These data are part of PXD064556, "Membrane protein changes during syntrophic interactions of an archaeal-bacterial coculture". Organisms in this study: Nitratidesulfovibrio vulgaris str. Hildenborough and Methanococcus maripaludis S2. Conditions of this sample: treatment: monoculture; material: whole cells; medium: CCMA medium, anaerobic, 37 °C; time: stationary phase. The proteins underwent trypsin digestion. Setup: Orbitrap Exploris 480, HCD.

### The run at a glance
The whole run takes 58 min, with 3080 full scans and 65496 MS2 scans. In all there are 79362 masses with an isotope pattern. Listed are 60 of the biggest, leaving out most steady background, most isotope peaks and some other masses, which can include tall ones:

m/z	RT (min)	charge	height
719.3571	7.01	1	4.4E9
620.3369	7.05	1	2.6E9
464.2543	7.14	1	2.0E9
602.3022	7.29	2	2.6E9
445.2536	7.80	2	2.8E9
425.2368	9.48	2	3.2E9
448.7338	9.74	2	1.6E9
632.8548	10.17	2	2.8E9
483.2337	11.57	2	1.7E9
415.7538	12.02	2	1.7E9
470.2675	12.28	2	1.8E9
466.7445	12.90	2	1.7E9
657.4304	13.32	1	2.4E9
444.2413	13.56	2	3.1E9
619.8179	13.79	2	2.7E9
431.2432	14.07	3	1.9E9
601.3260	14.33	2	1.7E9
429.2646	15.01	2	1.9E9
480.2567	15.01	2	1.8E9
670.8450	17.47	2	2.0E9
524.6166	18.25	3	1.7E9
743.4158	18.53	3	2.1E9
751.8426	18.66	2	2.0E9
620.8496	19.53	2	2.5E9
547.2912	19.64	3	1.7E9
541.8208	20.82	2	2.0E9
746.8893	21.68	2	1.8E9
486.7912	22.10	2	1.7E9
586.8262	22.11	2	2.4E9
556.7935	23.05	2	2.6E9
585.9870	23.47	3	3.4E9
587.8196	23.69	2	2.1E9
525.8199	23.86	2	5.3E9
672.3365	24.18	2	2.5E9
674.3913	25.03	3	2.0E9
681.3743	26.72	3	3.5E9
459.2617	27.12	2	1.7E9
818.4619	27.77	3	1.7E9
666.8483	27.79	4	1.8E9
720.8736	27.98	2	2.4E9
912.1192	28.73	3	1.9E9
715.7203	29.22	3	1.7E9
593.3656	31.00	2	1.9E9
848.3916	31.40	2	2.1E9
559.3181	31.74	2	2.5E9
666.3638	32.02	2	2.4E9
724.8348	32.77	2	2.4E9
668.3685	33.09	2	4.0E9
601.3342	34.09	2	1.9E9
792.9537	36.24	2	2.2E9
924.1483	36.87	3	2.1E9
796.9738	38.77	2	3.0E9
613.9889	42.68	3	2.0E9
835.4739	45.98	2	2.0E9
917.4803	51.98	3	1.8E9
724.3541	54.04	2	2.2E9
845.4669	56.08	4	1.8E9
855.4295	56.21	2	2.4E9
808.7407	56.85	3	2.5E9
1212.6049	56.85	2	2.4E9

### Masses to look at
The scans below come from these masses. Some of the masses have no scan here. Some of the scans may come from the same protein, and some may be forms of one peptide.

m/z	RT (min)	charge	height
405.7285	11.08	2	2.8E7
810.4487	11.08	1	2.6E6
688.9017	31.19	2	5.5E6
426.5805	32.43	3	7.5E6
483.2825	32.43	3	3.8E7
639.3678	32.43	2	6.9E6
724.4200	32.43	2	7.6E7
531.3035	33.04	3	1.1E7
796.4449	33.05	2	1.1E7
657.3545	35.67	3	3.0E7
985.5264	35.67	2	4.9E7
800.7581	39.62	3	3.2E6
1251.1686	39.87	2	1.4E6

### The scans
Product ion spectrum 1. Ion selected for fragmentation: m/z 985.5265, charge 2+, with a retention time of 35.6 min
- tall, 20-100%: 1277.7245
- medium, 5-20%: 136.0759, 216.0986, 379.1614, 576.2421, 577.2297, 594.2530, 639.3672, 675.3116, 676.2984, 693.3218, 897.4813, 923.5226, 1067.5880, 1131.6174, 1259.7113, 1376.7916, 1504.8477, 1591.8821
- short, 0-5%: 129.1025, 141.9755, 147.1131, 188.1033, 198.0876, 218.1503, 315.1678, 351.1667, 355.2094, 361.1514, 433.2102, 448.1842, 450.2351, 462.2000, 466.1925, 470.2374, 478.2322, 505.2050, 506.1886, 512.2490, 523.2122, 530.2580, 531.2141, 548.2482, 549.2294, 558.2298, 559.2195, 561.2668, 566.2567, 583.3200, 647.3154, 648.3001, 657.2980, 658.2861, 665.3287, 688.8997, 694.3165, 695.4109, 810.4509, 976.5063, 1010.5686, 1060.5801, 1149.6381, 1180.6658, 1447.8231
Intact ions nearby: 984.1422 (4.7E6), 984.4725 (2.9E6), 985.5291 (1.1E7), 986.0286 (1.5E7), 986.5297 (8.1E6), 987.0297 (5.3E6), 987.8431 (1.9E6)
Assignments:
* 147.11 = y1
* 218.15 = y2
* 355.21 = y3
* 470.24 = y4
* 583.32 = y5
* 810.45 = y7
* 897.48 = y8
* 1010.57 = y9
* 1067.59 = y10
* 1180.67 = y11
* 1277.72 = y12
* 639.37 = y12^2+
* 1376.79 = y13
* 688.90 = y13^2+
* 1447.82 = y14
* 1504.85 = y15
* 1591.88 = y16
* 216.10 = b2
* 379.16 = b3
* 466.19 = b4
* 523.21 = b5
* 594.25 = b6
* 693.32 = b7
* 129.10 = y1-18
* 1259.71 = y12-18
* 198.09 = b2-18
* 361.15 = b3-18
* 448.18 = b4-18
* 505.21 = b5-18
* 506.19 = b5-17
* 576.24 = b6-18
* 577.23 = b6-17
* 675.31 = b7-18
* 676.30 = b7-17
* 188.10 = a2
* 351.17 = a3
* 566.26 = a6
* 665.33 = a7
* 315.17 = internal LSN
* 136.08 = imm(Y)
Putative peptide: NTYSGAVPLGLSNILDHAK
Conf.: 0.99

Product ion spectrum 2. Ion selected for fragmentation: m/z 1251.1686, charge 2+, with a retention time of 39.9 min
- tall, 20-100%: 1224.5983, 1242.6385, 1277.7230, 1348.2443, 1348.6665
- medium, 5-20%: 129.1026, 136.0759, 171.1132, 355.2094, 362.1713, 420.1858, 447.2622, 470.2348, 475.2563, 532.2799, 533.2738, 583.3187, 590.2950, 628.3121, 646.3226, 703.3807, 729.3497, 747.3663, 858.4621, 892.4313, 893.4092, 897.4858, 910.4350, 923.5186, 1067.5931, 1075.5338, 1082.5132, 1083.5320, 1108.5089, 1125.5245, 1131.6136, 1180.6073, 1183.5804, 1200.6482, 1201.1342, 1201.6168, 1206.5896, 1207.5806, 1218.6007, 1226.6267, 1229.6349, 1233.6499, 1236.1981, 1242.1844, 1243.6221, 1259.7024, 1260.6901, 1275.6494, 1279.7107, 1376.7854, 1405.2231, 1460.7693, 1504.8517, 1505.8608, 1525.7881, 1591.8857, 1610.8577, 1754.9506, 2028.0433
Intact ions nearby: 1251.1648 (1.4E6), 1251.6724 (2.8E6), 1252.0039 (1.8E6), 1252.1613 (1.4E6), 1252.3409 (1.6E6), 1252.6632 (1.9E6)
Against scan 1, this peptide measures about 531.28 Da heavier. The peaks in common include that scan's y4, y5, y8, y10, y12, y13, y15 and y16. Shifted by that mass: that scan's b2 to 747.37 (b7 here), b3 to 910.44 (b8 here), b6 to 1125.52 (b11 here), b7 to 1224.60 (b12 here).
Assignments:
* 355.21 = y3
* 470.23 = y4
* 583.32 = y5
* 897.49 = y8
* 1067.59 = y10
* 1277.72 = y12
* 1376.79 = y13
* 1504.85 = y15
* 1591.89 = y16
* 1754.95 = y17
* 1200.65 = y23^2+
* 362.17 = b3
* 475.26 = b4
* 532.28 = b5
* 646.32 = b6
* 747.37 = b7
* 910.44 = b8
* 1125.52 = b11
* 1224.60 = b12
* 129.10 = y1-18
* 1259.70 = y12-18
* 1260.69 = y12-17
* 628.31 = b6-18
* 729.35 = b7-18
* 892.43 = b8-18
* 893.41 = b8-17
* 1108.51 = b11-17
* 1206.59 = b12-18
* 1207.58 = b12-17
* 171.11 = a2
* 447.26 = a4
* 1242.64 = prec-17^2+
* 136.08 = imm(Y)
* 1505.86 = y15 13C
Putative peptide: TPYLGNTYSGAVPLGLSNILDHAK
Conf.: 0.99

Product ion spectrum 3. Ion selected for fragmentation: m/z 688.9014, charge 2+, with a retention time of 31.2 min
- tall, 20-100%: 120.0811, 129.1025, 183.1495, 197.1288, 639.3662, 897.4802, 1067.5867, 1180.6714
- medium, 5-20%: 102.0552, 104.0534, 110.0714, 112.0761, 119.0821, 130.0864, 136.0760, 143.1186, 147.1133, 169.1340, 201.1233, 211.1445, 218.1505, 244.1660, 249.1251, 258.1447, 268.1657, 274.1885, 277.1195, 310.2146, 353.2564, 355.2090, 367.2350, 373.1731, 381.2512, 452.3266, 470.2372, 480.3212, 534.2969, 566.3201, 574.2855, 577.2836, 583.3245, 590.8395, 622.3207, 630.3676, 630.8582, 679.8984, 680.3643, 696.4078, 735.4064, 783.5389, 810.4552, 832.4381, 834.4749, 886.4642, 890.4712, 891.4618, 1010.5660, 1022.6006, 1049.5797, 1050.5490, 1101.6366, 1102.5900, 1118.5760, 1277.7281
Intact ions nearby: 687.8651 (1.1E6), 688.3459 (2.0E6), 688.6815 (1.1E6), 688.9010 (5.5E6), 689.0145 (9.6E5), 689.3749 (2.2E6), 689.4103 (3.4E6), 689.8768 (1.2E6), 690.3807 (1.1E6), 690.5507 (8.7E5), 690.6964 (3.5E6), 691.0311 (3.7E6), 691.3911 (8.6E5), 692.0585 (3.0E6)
Compared with scan 1, the neutral mass is about 593.25 Da lighter. Recurring here: that scan's y5, y7, y8, y9, y10, y11, y12 and y12^2+.
Assignments:
* 147.11 = y1
* 218.15 = y2
* 355.21 = y3
* 470.24 = y4
* 583.32 = y5
* 696.41 = y6
* 810.46 = y7
* 897.48 = y8
* 1010.57 = y9
* 1067.59 = y10
* 534.30 = y10^2+
* 1180.67 = y11
* 590.84 = y11^2+
* 1277.73 = y12
* 639.37 = y12^2+
* 197.13 = b2
* 310.21 = b3
* 367.24 = b4
* 480.32 = b5
* 1022.60 = b10
* 129.10 = y1-18
* 130.09 = y1-17
* 201.12 = y2-17
* 1049.58 = y10-18
* 630.86 = y12-17^2+
* 169.13 = a2
* 452.33 = a5
* 679.90 = prec-18^2+
* 183.15 = internal PL-28
* 211.14 = internal PL
* 258.14 = internal GLS
* 268.17 = internal PLG
* 381.25 = internal PLGL
* 110.07 = imm(H)
Putative peptide: VPLGLSNILDHAK
Conf.: 0.99

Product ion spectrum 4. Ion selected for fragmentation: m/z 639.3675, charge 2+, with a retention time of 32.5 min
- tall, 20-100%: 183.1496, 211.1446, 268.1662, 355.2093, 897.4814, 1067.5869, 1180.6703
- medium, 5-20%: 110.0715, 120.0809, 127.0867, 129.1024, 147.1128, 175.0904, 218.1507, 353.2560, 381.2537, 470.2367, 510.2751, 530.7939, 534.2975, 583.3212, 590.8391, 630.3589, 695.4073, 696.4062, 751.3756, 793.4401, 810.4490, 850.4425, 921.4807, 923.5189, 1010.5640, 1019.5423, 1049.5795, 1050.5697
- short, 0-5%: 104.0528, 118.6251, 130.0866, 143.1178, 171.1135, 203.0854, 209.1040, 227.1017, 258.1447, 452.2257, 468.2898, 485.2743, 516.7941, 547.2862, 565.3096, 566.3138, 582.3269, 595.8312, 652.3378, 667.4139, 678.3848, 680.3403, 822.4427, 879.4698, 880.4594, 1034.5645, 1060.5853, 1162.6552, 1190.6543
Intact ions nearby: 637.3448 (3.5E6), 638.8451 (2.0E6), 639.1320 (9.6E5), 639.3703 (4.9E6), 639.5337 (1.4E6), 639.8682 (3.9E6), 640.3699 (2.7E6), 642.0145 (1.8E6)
Against scan 3, the neutral mass is about 99.07 Da lighter. Recurring here: that scan's y6, y7, y8, y9, y10, y10^2+, y11 and y11^2+. Shifted by that mass: that scan's b3 to 211.14 (b2 here), b4 to 268.17 (b3 here), b5 to 381.25 (b4 here), b10 to 923.52 (b9 here).
Assignments:
* 147.11 = y1
* 218.15 = y2
* 355.21 = y3
* 470.24 = y4
* 583.32 = y5
* 696.41 = y6
* 810.45 = y7
* 897.48 = y8
* 1010.56 = y9
* 1067.59 = y10
* 534.30 = y10^2+
* 1180.67 = y11
* 590.84 = y11^2+
* 211.14 = b2
* 268.17 = b3
* 381.25 = b4
* 582.33 = b6
* 695.41 = b7
* 923.52 = b9
* 1060.59 = b10
* 530.79 = b10^2+
* 566.31 = b11^2+
* 129.10 = y1-18
* 130.09 = y1-17
* 452.23 = y4-18
* 565.31 = y5-18
* 879.47 = y8-18
* 880.46 = y8-17
* 1049.58 = y10-18
* 1050.57 = y10-17
* 1162.66 = y11-18
* 678.38 = b7-17
* 183.15 = a2
* 353.26 = a4
* 667.41 = a7
* 630.36 = prec-18^2+
* 143.12 = internal LG-28
* 171.11 = internal LG
* 209.10 = internal HA
* 258.14 = internal GLS
* 110.07 = imm(H)
Putative peptide: PLGLSNILDHAK
Conf.: 0.99

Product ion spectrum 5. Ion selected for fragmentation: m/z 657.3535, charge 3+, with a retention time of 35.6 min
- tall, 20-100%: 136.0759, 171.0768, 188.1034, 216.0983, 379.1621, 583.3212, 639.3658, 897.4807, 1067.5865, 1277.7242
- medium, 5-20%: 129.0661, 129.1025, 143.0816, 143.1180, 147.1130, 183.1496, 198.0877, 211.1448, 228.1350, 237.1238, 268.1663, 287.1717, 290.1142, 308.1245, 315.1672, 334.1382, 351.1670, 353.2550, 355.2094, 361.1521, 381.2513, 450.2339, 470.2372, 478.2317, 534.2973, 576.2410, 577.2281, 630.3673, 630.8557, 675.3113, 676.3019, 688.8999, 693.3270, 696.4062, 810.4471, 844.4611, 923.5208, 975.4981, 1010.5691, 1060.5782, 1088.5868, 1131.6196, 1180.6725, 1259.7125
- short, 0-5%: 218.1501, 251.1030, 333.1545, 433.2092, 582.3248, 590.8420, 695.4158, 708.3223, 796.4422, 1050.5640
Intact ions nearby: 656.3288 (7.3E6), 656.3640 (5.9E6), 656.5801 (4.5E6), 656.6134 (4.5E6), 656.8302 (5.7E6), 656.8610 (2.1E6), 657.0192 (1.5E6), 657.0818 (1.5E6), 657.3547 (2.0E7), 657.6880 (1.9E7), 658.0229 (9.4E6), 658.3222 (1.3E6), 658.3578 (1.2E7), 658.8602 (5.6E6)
Same neutral mass as scan 1, at another charge and at about the same time. Shared peaks include that scan's y7, y8, y9, y10, y11, y12, y12^2+ and y13^2+.
Assignments:
* 147.11 = y1
* 218.15 = y2
* 355.21 = y3
* 470.24 = y4
* 583.32 = y5
* 696.41 = y6
* 810.45 = y7
* 897.48 = y8
* 1010.57 = y9
* 1067.59 = y10
* 534.30 = y10^2+
* 1180.67 = y11
* 590.84 = y11^2+
* 1277.72 = y12
* 639.37 = y12^2+
* 688.90 = y13^2+
* 796.44 = y16^2+
* 216.10 = b2
* 379.16 = b3
* 693.33 = b7
* 129.10 = y1-18
* 1050.56 = y10-17
* 582.32 = y11-17^2+
* 1259.71 = y12-18
* 630.86 = y12-17^2+
* 198.09 = b2-18
* 361.15 = b3-18
* 576.24 = b6-18
* 577.23 = b6-17
* 675.31 = b7-18
* 676.30 = b7-17
* 188.10 = a2
* 351.17 = a3
* 129.07 = internal GA
* 183.15 = internal PL-28
* 211.14 = internal PL
* 228.14 = internal NI
* 251.10 = internal YS
* 268.17 = internal AVP
* 290.11 = internal YSG-18
* 308.12 = internal YSG
* 315.17 = internal LSN
* 381.25 = internal AVPL
* 136.08 = imm(Y)
Putative peptide: NTYSGAVPLGLSNILDHAK
Conf.: 0.99

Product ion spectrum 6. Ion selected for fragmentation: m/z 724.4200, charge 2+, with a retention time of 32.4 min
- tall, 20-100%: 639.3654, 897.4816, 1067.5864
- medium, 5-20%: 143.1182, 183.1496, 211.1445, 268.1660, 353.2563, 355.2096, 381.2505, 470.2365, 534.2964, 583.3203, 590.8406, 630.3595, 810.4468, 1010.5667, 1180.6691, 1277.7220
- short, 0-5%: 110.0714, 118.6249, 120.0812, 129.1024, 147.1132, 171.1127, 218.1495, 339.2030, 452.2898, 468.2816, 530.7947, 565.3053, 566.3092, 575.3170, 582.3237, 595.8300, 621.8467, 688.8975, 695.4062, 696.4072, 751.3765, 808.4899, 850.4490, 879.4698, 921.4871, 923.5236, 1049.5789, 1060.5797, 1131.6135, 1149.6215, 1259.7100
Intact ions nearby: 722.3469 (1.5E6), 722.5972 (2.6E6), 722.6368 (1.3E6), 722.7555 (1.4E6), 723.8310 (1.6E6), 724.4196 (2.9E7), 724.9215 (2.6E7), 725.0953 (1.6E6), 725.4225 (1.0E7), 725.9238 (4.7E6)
Against scan 3, the neutral mass is about 71.04 Da heavier. Recurring here: that scan's y8, y9, y10, y10^2+, y11, y11^2+, y12 and y12^2+. Moved by the same mass: scan 3's b2 to 268.17 (b3 here), b3 to 381.25 (b4 here).
Assignments:
* 147.11 = y1
* 218.15 = y2
* 355.21 = y3
* 470.24 = y4
* 583.32 = y5
* 696.41 = y6
* 810.45 = y7
* 897.48 = y8
* 1010.57 = y9
* 1067.59 = y10
* 534.30 = y10^2+
* 1180.67 = y11
* 590.84 = y11^2+
* 1277.72 = y12
* 639.37 = y12^2+
* 688.90 = y13^2+
* 171.11 = b2
* 268.17 = b3
* 381.25 = b4
* 129.10 = y1-18
* 565.31 = y5-18
* 879.47 = y8-18
* 1049.58 = y10-18
* 582.32 = y11-17^2+
* 1259.71 = y12-18
* 630.36 = y12-18^2+
* 143.12 = a2
* 353.26 = a4
* 183.15 = internal PL-28
* 211.14 = internal PL
* 468.28 = internal PLGLS
* 110.07 = imm(H)
Putative peptide: AVPLGLSNILDHAK
Conf.: 0.99

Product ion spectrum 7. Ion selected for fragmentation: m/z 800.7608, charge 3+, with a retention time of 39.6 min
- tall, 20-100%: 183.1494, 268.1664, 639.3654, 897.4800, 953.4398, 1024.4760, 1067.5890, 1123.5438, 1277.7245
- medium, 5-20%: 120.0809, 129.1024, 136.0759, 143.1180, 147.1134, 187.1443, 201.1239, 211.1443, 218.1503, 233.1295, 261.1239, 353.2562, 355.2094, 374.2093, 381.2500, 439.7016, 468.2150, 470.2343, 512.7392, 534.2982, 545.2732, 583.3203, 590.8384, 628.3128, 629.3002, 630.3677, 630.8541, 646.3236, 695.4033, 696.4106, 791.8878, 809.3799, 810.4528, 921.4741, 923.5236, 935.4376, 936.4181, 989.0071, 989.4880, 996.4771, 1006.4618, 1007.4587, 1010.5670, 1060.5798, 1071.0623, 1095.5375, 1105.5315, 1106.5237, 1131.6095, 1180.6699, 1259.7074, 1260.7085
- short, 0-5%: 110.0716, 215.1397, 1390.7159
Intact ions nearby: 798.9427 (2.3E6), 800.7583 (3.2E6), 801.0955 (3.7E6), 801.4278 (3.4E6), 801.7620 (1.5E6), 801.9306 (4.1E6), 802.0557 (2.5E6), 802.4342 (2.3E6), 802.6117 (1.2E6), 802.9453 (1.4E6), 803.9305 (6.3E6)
Relative to scan 2, the neutral mass is about 101.06 Da lighter. The peaks in common include scan 2's y3, y4, y5, y8, y10 and y12. Shifted by that mass: scan 2's b6 to 545.27 (b5 here), b8 to 809.38 (b7 here), b11 to 1024.48 (b10 here), b12 to 1123.54 (b11 here).
Assignments:
* 147.11 = y1
* 218.15 = y2
* 355.21 = y3
* 470.23 = y4
* 583.32 = y5
* 696.41 = y6
* 810.45 = y7
* 897.48 = y8
* 1010.57 = y9
* 1067.59 = y10
* 534.30 = y10^2+
* 1180.67 = y11
* 590.84 = y11^2+
* 1277.72 = y12
* 639.37 = y12^2+
* 261.12 = b2
* 374.21 = b3
* 545.27 = b5
* 646.32 = b6
* 809.38 = b7
* 953.44 = b9
* 1024.48 = b10
* 1123.54 = b11
* 1390.72 = b14
* 129.10 = y1-18
* 201.12 = y2-17
* 1259.71 = y12-18
* 1260.71 = y12-17
* 630.37 = y12-18^2+
* 630.85 = y12-17^2+
* 628.31 = b6-18
* 629.30 = b6-17
* 935.44 = b9-18
* 936.42 = b9-17
* 1006.46 = b10-18
* 1007.46 = b10-17
* 1105.53 = b11-18
* 1106.52 = b11-17
* 233.13 = a2
* 996.48 = a10
* 183.15 = internal PL-28
* 211.14 = internal PL
* 268.17 = internal AVP
* 381.25 = internal AVPL
* 110.07 = imm(H)
* 136.08 = imm(Y)
Putative peptide: PYLGNTYSGAVPLGLSNILDHAK
Conf.: 0.99

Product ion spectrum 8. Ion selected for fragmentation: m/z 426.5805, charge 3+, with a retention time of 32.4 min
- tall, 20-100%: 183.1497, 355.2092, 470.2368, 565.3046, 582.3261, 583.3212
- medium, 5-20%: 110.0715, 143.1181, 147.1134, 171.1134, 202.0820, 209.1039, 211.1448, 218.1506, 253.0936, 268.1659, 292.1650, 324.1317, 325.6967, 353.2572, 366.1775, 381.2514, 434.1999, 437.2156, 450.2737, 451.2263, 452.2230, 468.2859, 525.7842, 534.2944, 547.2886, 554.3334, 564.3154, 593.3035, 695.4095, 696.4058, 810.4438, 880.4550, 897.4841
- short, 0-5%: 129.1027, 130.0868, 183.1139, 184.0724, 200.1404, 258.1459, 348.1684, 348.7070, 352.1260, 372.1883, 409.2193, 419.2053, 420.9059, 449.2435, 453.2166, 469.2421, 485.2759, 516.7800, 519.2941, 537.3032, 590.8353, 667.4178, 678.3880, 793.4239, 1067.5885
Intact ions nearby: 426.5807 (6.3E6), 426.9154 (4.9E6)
The same neutral mass as scan 4, in a different charge state and at about the same time. Shared peaks include scan 4's y4, y5, y6, y7, y8, y10, y10^2+ and y11^2+.
Assignments:
* 147.11 = y1
* 218.15 = y2
* 355.21 = y3
* 470.24 = y4
* 583.32 = y5
* 292.17 = y5^2+
* 696.41 = y6
* 348.71 = y6^2+
* 810.44 = y7
* 897.48 = y8
* 449.24 = y8^2+
* 1067.59 = y10
* 534.29 = y10^2+
* 590.84 = y11^2+
* 211.14 = b2
* 268.17 = b3
* 381.25 = b4
* 468.29 = b5
* 582.33 = b6
* 695.41 = b7
* 129.10 = y1-18
* 130.09 = y1-17
* 200.14 = y2-18
* 452.22 = y4-18
* 793.42 = y7-17
* 880.46 = y8-17
* 525.78 = y10-17^2+
* 450.27 = b5-18
* 564.32 = b6-18
* 565.30 = b6-17
* 678.39 = b7-17
* 183.15 = a2
* 353.26 = a4
* 554.33 = a6
* 667.42 = a7
* 420.91 = prec-17^3+
* 143.12 = internal LG-28
* 171.11 = internal LG
* 184.07 = internal SN-18
* 202.08 = internal SN
* 209.10 = internal HA
* 253.09 = internal DH
* 258.15 = internal GLS
* 324.13 = internal DHA
* 366.18 = internal LDH
* 372.19 = internal GLSN
* 437.22 = internal LDHA
* 110.07 = imm(H)
Putative peptide: PLGLSNILDHAK
Conf.: 0.99

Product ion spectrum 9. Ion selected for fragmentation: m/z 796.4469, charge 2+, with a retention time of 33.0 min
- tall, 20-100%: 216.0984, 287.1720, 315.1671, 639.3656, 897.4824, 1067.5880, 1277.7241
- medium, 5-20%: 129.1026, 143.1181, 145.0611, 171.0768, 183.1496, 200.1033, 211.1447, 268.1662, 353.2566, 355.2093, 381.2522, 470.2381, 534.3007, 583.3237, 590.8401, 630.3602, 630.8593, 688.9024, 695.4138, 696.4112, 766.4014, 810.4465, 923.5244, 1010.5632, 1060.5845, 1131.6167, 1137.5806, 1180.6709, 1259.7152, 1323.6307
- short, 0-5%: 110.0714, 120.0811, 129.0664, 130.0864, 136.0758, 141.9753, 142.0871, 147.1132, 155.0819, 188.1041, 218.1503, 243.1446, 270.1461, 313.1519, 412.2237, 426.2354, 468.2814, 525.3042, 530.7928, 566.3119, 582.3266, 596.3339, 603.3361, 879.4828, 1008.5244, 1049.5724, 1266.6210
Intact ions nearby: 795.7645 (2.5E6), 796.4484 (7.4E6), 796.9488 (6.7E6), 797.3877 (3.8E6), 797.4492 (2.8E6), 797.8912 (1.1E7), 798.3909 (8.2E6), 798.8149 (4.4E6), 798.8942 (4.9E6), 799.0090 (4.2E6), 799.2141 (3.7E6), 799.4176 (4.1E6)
Against scan 6, the neutral mass is about 144.05 Da heavier. Recurring here: that scan's y9, y10, y10^2+, y11, y11^2+, y12, y12^2+ and y13^2+. Moved by the same mass: scan 6's b2 to 315.17 (b4 here), b3 to 412.22 (b5 here), b4 to 525.30 (b6 here).
Assignments:
* 147.11 = y1
* 218.15 = y2
* 355.21 = y3
* 470.24 = y4
* 583.32 = y5
* 696.41 = y6
* 810.45 = y7
* 897.48 = y8
* 1010.56 = y9
* 1067.59 = y10
* 534.30 = y10^2+
* 1180.67 = y11
* 590.84 = y11^2+
* 1277.72 = y12
* 639.37 = y12^2+
* 688.90 = y13^2+
* 145.06 = b2
* 216.10 = b3
* 315.17 = b4
* 412.22 = b5
* 525.30 = b6
* 582.33 = b7
* 695.41 = b8
* 129.10 = y1-18
* 130.09 = y1-17
* 1049.57 = y10-18
* 1259.72 = y12-18
* 630.36 = y12-18^2+
* 630.86 = y12-17^2+
* 188.10 = a3
* 287.17 = a4
* 129.07 = internal GA
* 183.15 = internal PL-28
* 211.14 = internal PL
* 268.17 = internal AVP
* 381.25 = internal AVPL
* 468.28 = internal PLGLS
* 110.07 = imm(H)
Putative peptide: SGAVPLGLSNILDHAK
Conf.: 0.99

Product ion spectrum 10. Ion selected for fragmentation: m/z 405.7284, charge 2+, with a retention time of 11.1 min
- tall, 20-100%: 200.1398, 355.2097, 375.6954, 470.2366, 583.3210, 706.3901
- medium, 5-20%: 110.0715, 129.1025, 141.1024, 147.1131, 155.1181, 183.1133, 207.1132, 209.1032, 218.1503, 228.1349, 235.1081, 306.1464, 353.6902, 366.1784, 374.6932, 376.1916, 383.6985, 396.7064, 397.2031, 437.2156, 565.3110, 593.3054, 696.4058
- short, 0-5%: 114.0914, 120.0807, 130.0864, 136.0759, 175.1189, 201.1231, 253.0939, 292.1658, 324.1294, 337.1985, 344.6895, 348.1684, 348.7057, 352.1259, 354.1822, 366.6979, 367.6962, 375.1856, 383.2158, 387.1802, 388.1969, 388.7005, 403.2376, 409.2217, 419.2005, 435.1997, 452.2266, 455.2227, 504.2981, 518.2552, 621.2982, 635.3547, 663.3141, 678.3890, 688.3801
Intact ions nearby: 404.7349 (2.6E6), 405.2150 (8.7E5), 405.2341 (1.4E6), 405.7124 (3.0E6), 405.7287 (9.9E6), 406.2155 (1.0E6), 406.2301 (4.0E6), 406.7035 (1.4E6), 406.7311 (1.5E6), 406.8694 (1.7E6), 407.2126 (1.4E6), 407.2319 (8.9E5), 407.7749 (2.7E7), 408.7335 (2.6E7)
Compared with scan 8, the neutral mass is about 467.28 Da lighter. The peaks in common include scan 8's y1, y2, y3, y4, y5, y5^2+, y6 and y6^2+. Shifted by that mass: that scan's b7 to 228.13 (b2 here).
Assignments:
* 147.11 = y1
* 218.15 = y2
* 355.21 = y3
* 470.24 = y4
* 583.32 = y5
* 292.17 = y5^2+
* 696.41 = y6
* 348.71 = y6^2+
* 228.13 = b2
* 593.31 = b5
* 129.10 = y1-18
* 130.09 = y1-17
* 201.12 = y2-17
* 337.20 = y3-18
* 452.23 = y4-18
* 565.31 = y5-18
* 678.39 = y6-18
* 200.14 = a2
* 209.10 = internal HA
* 253.09 = internal DH
* 324.13 = internal DHA
* 366.18 = internal LDH
* 437.22 = internal LDHA
* 110.07 = imm(H)
Putative peptide: NILDHAK
Conf.: 0.99

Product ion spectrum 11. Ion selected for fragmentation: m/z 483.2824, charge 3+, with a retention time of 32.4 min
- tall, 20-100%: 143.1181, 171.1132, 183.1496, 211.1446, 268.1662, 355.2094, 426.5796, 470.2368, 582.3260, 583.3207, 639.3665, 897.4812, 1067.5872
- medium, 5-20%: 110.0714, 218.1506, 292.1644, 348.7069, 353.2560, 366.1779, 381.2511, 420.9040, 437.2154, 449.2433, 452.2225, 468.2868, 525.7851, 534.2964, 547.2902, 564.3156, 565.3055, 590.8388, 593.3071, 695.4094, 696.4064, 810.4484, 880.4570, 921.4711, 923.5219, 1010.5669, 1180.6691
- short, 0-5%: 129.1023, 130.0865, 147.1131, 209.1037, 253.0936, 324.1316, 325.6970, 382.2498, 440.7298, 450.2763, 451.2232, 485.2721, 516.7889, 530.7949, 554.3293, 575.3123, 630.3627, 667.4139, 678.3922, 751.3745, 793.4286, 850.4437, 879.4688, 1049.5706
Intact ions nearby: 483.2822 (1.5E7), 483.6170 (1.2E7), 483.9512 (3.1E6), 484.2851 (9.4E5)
The same neutral mass as scan 6, at another charge and at about the same time. Shared peaks include that scan's y7, y8, y9, y10, y10^2+, y11, y11^2+ and y12^2+.
Assignments:
* 147.11 = y1
* 218.15 = y2
* 355.21 = y3
* 470.24 = y4
* 583.32 = y5
* 292.16 = y5^2+
* 696.41 = y6
* 348.71 = y6^2+
* 810.45 = y7
* 897.48 = y8
* 449.24 = y8^2+
* 1010.57 = y9
* 1067.59 = y10
* 534.30 = y10^2+
* 1180.67 = y11
* 590.84 = y11^2+
* 639.37 = y12^2+
* 426.58 = y12^3+
* 171.11 = b2
* 268.17 = b3
* 381.25 = b4
* 129.10 = y1-18
* 130.09 = y1-17
* 452.22 = y4-18
* 565.31 = y5-18
* 678.39 = y6-18
* 793.43 = y7-17
* 879.47 = y8-18
* 880.46 = y8-17
* 440.73 = y8-17^2+
* 1049.57 = y10-18
* 525.79 = y10-17^2+
* 582.33 = y11-17^2+
* 630.36 = y12-18^2+
* 143.12 = a2
* 353.26 = a4
* 183.15 = internal PL-28
* 209.10 = internal HA
* 211.14 = internal PL
* 253.09 = internal DH
* 324.13 = internal DHA
* 366.18 = internal LDH
* 437.22 = internal LDHA
* 110.07 = imm(H)
Putative peptide: AVPLGLSNILDHAK
Conf.: 0.99

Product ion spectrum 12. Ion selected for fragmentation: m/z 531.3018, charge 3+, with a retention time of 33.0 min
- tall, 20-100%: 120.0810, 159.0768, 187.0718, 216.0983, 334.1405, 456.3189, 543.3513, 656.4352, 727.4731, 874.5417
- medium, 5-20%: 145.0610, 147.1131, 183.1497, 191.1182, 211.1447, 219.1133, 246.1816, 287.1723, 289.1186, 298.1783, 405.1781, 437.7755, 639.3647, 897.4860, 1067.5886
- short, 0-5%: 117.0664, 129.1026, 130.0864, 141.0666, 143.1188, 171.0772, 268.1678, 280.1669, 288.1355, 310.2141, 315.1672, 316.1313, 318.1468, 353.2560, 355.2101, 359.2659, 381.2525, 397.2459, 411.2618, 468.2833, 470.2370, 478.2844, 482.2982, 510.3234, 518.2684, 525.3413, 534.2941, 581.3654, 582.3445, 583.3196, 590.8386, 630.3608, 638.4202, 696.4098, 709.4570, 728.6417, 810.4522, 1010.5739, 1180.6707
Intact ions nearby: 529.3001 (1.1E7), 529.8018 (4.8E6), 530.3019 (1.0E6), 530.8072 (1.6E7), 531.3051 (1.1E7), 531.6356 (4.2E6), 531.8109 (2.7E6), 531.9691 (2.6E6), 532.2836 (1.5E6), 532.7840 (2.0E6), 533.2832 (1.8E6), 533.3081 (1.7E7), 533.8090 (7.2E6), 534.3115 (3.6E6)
Same neutral mass as scan 9, at another charge and at about the same time. Recurring here: scan 9's y7, y8, y9, y10, y10^2+, y11, y11^2+ and y12^2+.
Assignments:
* 147.11 = y1
* 355.21 = y3
* 470.24 = y4
* 583.32 = y5
* 696.41 = y6
* 810.45 = y7
* 897.49 = y8
* 1010.57 = y9
* 1067.59 = y10
* 534.29 = y10^2+
* 1180.67 = y11
* 590.84 = y11^2+
* 639.36 = y12^2+
* 145.06 = b2
* 216.10 = b3
* 315.17 = b4
* 129.10 = y1-18
* 130.09 = y1-17
* 630.36 = y12-18^2+
* 117.07 = a2
* 287.17 = a4
Putative peptide: SGAVPLGLSNILDHAK
Conf.: 0.99

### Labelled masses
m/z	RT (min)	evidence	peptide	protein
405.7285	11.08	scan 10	NILDHAK	MMP1211 (or a close relative)
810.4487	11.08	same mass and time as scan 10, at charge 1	NILDHAK	MMP1211 (or a close relative)
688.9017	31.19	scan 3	VPLGLSNILDHAK	MMP1211 (or a close relative)
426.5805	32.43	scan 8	PLGLSNILDHAK	MMP1211 (or a close relative)
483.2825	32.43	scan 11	AVPLGLSNILDHAK	MMP1211 (or a close relative)
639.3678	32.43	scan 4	PLGLSNILDHAK	MMP1211 (or a close relative)
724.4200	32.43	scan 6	AVPLGLSNILDHAK	MMP1211 (or a close relative)
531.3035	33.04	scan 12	SGAVPLGLSNILDHAK	MMP1211 (or a close relative)
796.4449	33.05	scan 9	SGAVPLGLSNILDHAK	MMP1211 (or a close relative)
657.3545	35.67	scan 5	NTYSGAVPLGLSNILDHAK	MMP1211 (or a close relative)
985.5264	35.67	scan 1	NTYSGAVPLGLSNILDHAK	MMP1211 (or a close relative)
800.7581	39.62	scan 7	PYLGNTYSGAVPLGLSNILDHAK	MMP1211 (or a close relative)
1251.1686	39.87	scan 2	TPYLGNTYSGAVPLGLSNILDHAK	MMP1211 (or a close relative)

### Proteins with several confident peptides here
- Scans 1, 2, 3, 4, 5, 6, 7, 8, 9, 10, 11 and 12: 8 peptides of Hydroxymethylglutaryl-CoA synthase (MMP1211, Q6LXY3). These scans cover residues 265-288 of its 349 residues. Each could also come from a close relative.